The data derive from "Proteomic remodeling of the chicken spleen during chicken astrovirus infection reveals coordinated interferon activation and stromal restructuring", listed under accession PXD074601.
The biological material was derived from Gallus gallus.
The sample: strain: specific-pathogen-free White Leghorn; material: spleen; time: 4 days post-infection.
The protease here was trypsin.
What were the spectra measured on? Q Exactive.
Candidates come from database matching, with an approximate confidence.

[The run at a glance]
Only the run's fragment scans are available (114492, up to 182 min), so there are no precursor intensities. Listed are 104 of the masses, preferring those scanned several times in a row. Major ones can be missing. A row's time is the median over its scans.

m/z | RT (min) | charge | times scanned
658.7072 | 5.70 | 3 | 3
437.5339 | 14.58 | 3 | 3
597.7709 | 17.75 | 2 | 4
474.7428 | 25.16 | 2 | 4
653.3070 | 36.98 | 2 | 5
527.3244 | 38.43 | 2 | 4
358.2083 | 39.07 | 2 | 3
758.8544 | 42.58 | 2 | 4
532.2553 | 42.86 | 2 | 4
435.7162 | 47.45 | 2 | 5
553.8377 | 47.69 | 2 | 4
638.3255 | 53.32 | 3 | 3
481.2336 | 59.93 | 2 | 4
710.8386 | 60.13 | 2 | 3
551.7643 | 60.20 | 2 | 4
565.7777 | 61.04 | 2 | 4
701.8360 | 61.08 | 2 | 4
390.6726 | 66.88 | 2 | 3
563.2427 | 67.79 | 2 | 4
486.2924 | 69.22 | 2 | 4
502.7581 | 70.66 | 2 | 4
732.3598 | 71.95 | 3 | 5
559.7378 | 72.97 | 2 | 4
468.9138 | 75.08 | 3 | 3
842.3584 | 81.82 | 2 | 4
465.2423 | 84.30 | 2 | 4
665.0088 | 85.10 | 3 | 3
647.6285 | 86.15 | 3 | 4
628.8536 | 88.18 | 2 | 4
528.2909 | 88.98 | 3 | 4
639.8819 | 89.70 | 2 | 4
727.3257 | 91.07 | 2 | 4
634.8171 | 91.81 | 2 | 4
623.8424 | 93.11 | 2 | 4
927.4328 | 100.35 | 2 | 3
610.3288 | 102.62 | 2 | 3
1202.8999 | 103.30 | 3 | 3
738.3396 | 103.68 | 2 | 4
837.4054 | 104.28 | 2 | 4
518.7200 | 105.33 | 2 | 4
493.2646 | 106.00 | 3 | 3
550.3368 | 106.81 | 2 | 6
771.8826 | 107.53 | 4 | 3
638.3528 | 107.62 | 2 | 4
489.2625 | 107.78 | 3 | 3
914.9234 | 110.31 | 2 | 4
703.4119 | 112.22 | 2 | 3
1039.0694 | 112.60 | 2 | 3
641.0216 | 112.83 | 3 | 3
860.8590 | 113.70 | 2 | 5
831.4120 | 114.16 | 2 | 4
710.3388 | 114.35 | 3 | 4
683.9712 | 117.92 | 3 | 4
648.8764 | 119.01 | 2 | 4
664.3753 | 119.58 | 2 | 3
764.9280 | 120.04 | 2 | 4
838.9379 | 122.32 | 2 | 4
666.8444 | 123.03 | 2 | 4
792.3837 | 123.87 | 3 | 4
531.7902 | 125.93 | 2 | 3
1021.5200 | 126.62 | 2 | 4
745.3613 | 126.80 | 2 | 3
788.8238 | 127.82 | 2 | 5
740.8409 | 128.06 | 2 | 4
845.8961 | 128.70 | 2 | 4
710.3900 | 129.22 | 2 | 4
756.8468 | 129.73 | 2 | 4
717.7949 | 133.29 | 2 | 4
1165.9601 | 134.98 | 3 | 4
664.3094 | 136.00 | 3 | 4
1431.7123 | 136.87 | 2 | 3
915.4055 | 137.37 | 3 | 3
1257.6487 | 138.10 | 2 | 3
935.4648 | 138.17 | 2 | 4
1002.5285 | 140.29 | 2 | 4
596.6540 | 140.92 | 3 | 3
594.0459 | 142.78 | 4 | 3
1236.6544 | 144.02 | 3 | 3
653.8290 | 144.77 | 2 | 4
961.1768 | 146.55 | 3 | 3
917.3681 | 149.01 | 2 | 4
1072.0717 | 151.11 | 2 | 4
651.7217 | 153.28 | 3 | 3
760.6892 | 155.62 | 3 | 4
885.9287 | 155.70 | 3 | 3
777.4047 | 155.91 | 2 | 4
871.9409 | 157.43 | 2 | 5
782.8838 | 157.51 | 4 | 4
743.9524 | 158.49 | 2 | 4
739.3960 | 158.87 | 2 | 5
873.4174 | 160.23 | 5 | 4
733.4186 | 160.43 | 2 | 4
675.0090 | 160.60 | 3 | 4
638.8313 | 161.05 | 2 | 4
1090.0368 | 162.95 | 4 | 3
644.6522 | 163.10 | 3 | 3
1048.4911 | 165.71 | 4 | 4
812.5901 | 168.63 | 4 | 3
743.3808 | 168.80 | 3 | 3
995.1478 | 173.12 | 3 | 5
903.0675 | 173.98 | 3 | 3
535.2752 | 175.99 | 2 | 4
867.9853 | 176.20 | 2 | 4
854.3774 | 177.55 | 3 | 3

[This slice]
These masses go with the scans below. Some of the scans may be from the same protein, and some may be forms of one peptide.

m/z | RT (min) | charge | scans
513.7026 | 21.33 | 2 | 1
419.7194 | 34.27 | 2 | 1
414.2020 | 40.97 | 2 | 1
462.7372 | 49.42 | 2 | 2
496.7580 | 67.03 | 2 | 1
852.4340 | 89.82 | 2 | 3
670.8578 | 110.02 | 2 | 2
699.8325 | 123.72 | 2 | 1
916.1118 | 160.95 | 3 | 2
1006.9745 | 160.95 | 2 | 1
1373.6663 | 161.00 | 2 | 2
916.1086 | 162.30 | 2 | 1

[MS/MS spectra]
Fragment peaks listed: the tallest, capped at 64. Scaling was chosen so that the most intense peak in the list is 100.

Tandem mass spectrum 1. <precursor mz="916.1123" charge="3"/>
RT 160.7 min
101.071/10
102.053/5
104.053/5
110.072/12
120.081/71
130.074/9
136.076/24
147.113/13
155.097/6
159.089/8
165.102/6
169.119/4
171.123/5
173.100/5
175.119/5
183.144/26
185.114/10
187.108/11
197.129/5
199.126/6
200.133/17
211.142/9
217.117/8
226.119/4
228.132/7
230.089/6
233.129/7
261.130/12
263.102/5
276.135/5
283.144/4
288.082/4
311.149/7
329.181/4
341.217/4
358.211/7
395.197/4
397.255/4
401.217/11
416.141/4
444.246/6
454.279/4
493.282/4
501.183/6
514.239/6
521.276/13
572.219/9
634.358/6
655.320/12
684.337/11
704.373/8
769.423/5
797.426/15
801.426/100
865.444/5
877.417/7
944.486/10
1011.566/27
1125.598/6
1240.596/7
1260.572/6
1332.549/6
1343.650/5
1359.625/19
Shortlist:
1) YPIFYLFQDGDFDNPLPYSGHIK - 99%
Fragment matches: 101.07 imm Q | 110.07 imm H | 120.08 imm F | 136.08 imm Y | 147.11 y1 | 211.14 internal PI | 233.13 a2 | 263.10 internal DF | 276.14 internal FQ | 288.08 internal DGD | 358.21 internal PIF | 397.26 y3 | 401.22 y7++ | 416.14 internal QDGD | 454.28 y4 | 493.28 a4 | 521.28 b4 | 634.36 internal PIFYL | 655.32 internal PYSGHI | 684.34 b5 | 704.37 y6 | 797.43 b6 | 801.43 y7 | 944.49 b7 | 1011.57 y9 | 1125.60 y10 | 1359.63 b11

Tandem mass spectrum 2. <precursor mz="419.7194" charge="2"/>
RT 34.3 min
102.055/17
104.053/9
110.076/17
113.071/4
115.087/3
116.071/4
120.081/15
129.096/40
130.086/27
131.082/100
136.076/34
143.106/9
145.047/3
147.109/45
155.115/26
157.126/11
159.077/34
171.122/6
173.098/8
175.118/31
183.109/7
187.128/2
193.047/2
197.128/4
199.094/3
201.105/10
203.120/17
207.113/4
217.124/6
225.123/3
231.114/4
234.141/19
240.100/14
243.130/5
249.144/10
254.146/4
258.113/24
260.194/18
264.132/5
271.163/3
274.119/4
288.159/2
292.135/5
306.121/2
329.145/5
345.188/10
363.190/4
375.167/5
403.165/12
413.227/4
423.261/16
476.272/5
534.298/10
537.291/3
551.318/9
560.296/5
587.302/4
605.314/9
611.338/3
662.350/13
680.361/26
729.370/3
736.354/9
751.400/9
Shortlist:
1) SAEQYLK - 99%
Fragment matches: 102.06 imm E | 130.09 y1-NH3 | 131.08 a2 | 136.08 imm Y | 159.08 b2 | 260.19 y2 | 329.15 internal AEQ | 423.26 y3 | 534.30 y4-NH3 | 551.32 y4 | 662.35 y5-H2O | 680.36 y5 | 751.40 y6

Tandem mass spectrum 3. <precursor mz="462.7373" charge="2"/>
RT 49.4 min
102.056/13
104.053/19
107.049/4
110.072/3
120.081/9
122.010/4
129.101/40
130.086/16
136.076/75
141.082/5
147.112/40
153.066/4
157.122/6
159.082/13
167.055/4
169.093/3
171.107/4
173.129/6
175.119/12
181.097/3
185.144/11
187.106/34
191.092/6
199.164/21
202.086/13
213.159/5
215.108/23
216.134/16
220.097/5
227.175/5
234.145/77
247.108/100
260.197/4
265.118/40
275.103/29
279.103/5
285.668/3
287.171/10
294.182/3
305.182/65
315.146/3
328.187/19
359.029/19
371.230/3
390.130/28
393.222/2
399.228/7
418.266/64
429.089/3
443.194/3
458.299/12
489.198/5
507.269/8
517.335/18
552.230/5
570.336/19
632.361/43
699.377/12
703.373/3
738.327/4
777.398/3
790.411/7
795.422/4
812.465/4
Shortlist:
1) EYDVLASK - 99%
Fragment matches: 102.06 a1 | 129.10 y1-H2O | 130.09 y1-NH3 | 136.08 imm Y | 147.11 y1 | 213.16 internal VL | 216.13 y2-H2O | 234.15 y2 | 265.12 a2 | 275.10 b2-H2O | 287.17 y3-H2O | 305.18 y3 | 328.19 internal DVL | 371.23 internal VLAS | 390.13 b3-H2O | 418.27 y4 | 489.20 b4-H2O | 517.34 y5 | 632.36 y6 | 795.42 y7

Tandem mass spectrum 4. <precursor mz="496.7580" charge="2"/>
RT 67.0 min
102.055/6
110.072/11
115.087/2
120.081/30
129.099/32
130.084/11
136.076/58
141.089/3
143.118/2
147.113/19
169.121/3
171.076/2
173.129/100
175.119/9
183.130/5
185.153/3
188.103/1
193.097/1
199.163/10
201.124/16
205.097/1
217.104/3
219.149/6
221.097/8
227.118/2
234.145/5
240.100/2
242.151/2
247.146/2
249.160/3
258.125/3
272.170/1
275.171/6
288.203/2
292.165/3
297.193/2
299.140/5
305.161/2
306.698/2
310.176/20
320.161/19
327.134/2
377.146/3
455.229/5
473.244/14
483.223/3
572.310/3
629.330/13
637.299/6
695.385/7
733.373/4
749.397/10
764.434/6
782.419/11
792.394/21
Shortlist:
1) SLYGVYYK - 99%
Fragment matches: 130.08 y1-NH3 | 136.08 imm Y | 147.11 y1 | 173.13 a2 | 201.12 b2 | 292.17 y2-H2O | 299.14 internal YY-CO | 310.18 y2 | 320.16 internal YGV | 327.13 internal YY | 455.23 y3-H2O | 473.24 y3 | 483.22 internal YGVY | 572.31 y4 | 629.33 y5 | 792.39 y6

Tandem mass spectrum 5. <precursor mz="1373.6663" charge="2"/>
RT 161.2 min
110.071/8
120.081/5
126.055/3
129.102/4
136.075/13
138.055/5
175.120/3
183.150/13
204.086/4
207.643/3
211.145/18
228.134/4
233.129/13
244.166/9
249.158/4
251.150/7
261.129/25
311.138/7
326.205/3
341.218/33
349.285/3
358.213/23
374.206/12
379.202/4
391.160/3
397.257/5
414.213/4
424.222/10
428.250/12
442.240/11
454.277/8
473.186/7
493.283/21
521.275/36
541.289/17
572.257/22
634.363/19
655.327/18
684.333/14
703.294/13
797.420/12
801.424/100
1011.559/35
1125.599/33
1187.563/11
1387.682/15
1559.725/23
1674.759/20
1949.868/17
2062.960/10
Same neutral mass as scan 1, at another charge. The peaks in common include that scan's b4, b5, b6, y3, y4, y7, y9 and y10.
Shortlist:
1) YPIFYLFQDGDFDNPLPYSGHIK - 99%
Fragment matches: 110.07 imm H | 120.08 imm F | 129.10 y1-H2O | 136.08 imm Y | 183.15 internal PI-CO | 211.15 internal PI | 233.13 a2 | 251.15 internal HI | 311.14 internal FY | 358.21 internal PIF | 374.21 b3 | 391.16 internal FQD | 397.26 y3 | 424.22 internal IFY | 454.28 y4 | 521.28 b4 | 684.33 b5 | 797.42 b6 | 801.42 y7 | 1011.56 y9 | 1125.60 y10 | 1187.56 b9 | 1387.68 y12 | 1559.73 y14 | 1674.76 y15 | 1949.87 y17 | 2062.96 y18

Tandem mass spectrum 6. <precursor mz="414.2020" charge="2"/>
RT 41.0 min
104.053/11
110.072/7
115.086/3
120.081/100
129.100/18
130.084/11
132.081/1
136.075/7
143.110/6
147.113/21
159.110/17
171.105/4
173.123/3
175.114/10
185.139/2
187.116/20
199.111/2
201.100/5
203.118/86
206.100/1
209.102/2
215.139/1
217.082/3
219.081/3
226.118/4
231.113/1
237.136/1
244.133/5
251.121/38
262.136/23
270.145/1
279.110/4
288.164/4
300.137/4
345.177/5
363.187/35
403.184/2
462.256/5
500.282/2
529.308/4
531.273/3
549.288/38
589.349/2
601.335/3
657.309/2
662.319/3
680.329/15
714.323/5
Shortlist:
1) FMSVTDK - 99%
Fragment matches: 104.05 imm M | 120.08 imm F | 130.08 y1-NH3 | 147.11 y1 | 217.08 internal TD | 219.08 internal MS | 251.12 a2 | 345.18 y3-H2O | 363.19 y3 | 403.18 internal SVTD | 462.26 y4 | 531.27 y5-H2O | 549.29 y5 | 662.32 y6-H2O | 680.33 y6

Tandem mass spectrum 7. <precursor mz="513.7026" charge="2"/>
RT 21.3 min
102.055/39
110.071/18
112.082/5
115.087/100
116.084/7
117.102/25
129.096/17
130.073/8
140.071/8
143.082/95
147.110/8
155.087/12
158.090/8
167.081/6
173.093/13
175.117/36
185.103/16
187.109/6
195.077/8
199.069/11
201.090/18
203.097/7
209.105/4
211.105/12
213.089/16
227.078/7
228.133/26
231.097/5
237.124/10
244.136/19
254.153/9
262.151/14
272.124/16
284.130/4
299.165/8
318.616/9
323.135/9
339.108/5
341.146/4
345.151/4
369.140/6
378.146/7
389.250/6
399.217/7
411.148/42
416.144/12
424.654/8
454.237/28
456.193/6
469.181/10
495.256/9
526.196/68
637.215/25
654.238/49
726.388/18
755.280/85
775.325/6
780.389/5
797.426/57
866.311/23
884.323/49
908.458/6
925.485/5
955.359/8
Shortlist:
1) AAETQDC(mmts)SR - 99%
Fragment matches: 102.06 imm E | 115.09 a2 | 143.08 b2 | 158.09 y1-NH3 | 175.12 y1 | 213.09 internal ET-H2O | 231.10 internal ET | 262.15 y2 | 272.12 b3 | 318.62 y5-H2O++ | 369.14 y6-H2O++ | 378.15 y6++ | 411.15 y3 | 469.18 y8-H2O++ | 654.24 y5 | 755.28 y6 | 866.31 y7-H2O | 884.32 y7 | 955.36 y8

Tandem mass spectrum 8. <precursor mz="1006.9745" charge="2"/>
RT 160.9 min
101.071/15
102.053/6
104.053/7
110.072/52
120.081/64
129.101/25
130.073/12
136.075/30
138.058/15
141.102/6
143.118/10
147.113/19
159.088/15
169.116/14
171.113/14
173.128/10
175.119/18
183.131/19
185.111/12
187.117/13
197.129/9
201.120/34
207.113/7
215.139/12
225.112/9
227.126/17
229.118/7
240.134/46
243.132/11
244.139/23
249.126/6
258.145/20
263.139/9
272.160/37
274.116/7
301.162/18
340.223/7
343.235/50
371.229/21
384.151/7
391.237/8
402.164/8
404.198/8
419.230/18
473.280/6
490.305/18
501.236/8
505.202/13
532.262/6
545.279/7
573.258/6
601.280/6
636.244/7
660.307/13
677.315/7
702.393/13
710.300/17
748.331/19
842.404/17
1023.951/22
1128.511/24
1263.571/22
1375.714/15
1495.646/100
Shortlist:
1) VTGLFPGNYVESIMHYAD - 90%
Fragment matches: 104.05 imm M | 110.07 imm H | 120.08 imm F | 136.08 imm Y | 173.13 a2 | 201.12 b2 | 240.13 b3-H2O | 258.15 b3 | 272.16 internal TGL | 343.24 a4 | 371.23 b4 | 419.23 internal TGLF | 505.20 y4 | 636.24 y5 | 748.33 y13++ | 1495.65 y13

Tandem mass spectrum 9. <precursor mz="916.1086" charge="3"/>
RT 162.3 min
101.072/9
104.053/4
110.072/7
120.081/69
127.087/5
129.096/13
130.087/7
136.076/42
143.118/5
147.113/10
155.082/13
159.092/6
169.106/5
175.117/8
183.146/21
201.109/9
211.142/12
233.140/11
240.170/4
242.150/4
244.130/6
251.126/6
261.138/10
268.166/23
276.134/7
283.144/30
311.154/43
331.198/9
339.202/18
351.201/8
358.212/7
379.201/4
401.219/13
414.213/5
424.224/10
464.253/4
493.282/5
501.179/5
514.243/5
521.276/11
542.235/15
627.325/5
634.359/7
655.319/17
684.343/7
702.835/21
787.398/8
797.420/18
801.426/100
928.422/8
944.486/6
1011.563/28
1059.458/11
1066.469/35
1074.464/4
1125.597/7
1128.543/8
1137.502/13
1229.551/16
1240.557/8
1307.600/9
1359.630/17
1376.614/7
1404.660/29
The same precursor as scan 1, but 2 min later. The peaks in common include that scan's b6, b7, b11, y1, y7, y7++, y9 and y10.
Shortlist:
1) YPIFYLFQDGDFDNPLPYSGHIK - 90%
Fragment matches: 101.07 imm Q | 110.07 imm H | 120.08 imm F | 130.09 y1-NH3 | 136.08 imm Y | 147.11 y1 | 358.21 internal PIF | 401.22 y7++ | 424.22 internal IFY | 493.28 a4 | 521.28 b4 | 542.24 internal PYSGH | 634.36 internal PIFYL | 655.32 internal PYSGHI | 684.34 b5 | 797.42 b6 | 801.43 y7 | 944.49 b7 | 1011.56 y9 | 1125.60 y10 | 1359.63 b11

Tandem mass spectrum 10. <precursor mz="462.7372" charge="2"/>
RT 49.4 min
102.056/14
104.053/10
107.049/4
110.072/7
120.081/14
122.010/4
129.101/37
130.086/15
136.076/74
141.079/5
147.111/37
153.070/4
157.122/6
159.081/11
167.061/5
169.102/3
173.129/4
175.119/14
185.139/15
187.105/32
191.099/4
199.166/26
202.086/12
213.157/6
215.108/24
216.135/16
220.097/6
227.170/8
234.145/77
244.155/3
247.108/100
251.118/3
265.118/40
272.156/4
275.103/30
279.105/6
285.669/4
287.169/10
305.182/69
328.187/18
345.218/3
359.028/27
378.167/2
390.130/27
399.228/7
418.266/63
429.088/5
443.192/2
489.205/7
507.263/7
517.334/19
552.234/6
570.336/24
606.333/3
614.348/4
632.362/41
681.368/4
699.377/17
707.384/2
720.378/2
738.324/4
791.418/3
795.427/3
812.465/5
The same precursor as scan 3 and at about the same time. Shared peaks include scan 3's y1, y2, y3, y4, y5, y6 and y7.
Shortlist:
1) EYDVLASK - 99%
Fragment matches: 102.06 a1 | 129.10 y1-H2O | 130.09 y1-NH3 | 136.08 imm Y | 147.11 y1 | 216.14 y2-H2O | 234.15 y2 | 265.12 a2 | 275.10 b2-H2O | 287.17 y3-H2O | 305.18 y3 | 328.19 internal DVL | 378.17 internal YDV | 390.13 b3-H2O | 418.27 y4 | 517.33 y5 | 614.35 y6-H2O | 632.36 y6 | 795.43 y7

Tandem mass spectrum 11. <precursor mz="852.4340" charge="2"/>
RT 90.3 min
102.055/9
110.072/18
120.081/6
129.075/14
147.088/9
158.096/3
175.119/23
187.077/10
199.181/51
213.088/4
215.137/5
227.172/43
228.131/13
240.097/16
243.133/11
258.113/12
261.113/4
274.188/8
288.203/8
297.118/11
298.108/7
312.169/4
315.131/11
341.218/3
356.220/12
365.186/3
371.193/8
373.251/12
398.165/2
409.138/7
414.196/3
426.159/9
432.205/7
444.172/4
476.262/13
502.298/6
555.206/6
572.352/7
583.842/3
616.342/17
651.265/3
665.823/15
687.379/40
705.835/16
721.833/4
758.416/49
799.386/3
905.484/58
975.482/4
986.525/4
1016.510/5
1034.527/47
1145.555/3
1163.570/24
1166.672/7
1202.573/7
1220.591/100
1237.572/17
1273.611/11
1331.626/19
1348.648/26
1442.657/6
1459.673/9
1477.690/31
Shortlist:
1) ILEQGEEFAANEVVR - 99%
Fragment matches: 102.06 imm E | 120.08 imm F | 175.12 y1 | 199.18 a2 | 215.14 internal LE-CO | 243.13 internal LE | 274.19 y2 | 297.12 internal EQG-H2O | 315.13 internal EQG | 356.22 b3 | 371.19 internal LEQ | 414.20 internal ANEV | 444.17 internal EQGE | 502.30 y4 | 616.34 y5 | 665.82 y12-H2O++ | 687.38 y6 | 758.42 y7 | 799.39 b7 | 905.48 y8 | 1016.51 y9-H2O | 1034.53 y9 | 1145.56 y10-H2O | 1163.57 y10 | 1202.57 b11 | 1220.59 y11 | 1348.65 y12 | 1459.67 y13-H2O | 1477.69 y13

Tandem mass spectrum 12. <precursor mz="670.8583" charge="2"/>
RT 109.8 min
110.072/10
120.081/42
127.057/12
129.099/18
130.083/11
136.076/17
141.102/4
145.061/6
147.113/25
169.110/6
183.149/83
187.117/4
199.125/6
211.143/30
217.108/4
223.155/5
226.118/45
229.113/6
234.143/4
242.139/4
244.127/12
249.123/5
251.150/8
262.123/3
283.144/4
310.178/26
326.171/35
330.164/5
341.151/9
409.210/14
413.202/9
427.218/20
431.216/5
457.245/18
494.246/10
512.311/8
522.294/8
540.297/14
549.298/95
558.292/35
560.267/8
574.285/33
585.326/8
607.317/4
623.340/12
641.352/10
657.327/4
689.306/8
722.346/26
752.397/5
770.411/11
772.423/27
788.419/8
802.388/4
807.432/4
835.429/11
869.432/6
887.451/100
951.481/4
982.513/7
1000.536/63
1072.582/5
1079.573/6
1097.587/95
Shortlist:
1) GSVPLDTITFYK - 99%
Fragment matches: 120.08 imm F | 136.08 imm Y | 145.06 b2 | 147.11 y1 | 183.15 internal PL-CO | 211.14 internal PL | 226.12 b3-H2O | 244.13 b3 | 249.12 internal TF | 310.18 y2 | 326.17 internal PLD | 330.16 internal LDT | 427.22 internal PLDT | 431.22 internal DTIT | 457.25 y3 | 540.30 y9-H2O++ | 549.30 y9++ | 558.29 y4 | 641.35 internal PLDTIT | 772.42 y6 | 869.43 y7-H2O | 887.45 y7 | 1000.54 y8 | 1079.57 y9-H2O | 1097.59 y9
Another precursor seems to contribute: HLNEIDLFNNIDPNESK/3 at m/z 671.33, with 234.14 y2 | 251.15 b2 | 574.29 y5 | 607.32 b5 | 689.31 y6 | 722.35 b6 | 835.43 b7

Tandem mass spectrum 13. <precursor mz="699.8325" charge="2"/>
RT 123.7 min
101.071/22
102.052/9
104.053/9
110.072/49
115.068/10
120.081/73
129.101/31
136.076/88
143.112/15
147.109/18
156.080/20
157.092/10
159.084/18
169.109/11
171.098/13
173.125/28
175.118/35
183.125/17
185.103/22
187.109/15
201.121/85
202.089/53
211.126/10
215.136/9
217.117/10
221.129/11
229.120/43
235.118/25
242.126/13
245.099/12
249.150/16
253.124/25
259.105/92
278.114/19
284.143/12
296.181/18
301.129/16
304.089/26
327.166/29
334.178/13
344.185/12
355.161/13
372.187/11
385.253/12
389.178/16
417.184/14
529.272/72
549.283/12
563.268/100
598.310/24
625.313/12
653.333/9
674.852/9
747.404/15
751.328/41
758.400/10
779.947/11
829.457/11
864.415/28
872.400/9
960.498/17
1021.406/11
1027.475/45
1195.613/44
Shortlist:
1) SNGIYLGMPGC(mmts)LK - 90%
Fragment matches: 104.05 imm M | 129.10 y1-H2O | 136.08 imm Y | 259.11 b3 | 334.18 internal GIY | 355.16 b4-NH3 | 372.19 b4 | 563.27 y5 | 751.33 y7 | 864.42 y8 | 1027.48 y9

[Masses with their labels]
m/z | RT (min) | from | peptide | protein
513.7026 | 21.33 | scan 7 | AAETQDC(mmts)SR | CLPS
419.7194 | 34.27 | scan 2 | SAEQYLK | ERP29
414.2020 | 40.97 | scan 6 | FMSVTDK | ERP29
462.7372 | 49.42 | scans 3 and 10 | EYDVLASK | ERP29
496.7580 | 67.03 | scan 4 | SLYGVYYK | CLPS
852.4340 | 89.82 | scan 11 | ILEQGEEFAANEVVR | ERP29
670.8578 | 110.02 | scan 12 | GSVPLDTITFYK | ERP29
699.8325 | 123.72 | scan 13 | SNGIYLGMPGC(mmts)LK | ERP29
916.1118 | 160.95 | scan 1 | YPIFYLFQDGDFDNPLPYSGHIK | a variant or close relative of ERP29
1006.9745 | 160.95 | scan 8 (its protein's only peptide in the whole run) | VTGLFPGNYVESIMHYAD | Abl interactor 1 (A0A8V0XKN9) (rests on one peptide)
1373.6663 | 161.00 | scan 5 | YPIFYLFQDGDFDNPLPYSGHIK | a variant or close relative of ERP29
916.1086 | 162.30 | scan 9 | YPIFYLFQDGDFDNPLPYSGHIK | a variant or close relative of ERP29

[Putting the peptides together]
- Scans 1, 2, 3, 5, 6, 9, 10, 11, 12 and 13: 7 peptides of Endoplasmic reticulum resident protein 29 (ERP29, P81628) or of its close relatives.
- Scans 4 and 7: 2 peptides of Colipase (CLPS, B9TY09). These scans cover residues 62-70 and 72-79 of its 115 residues.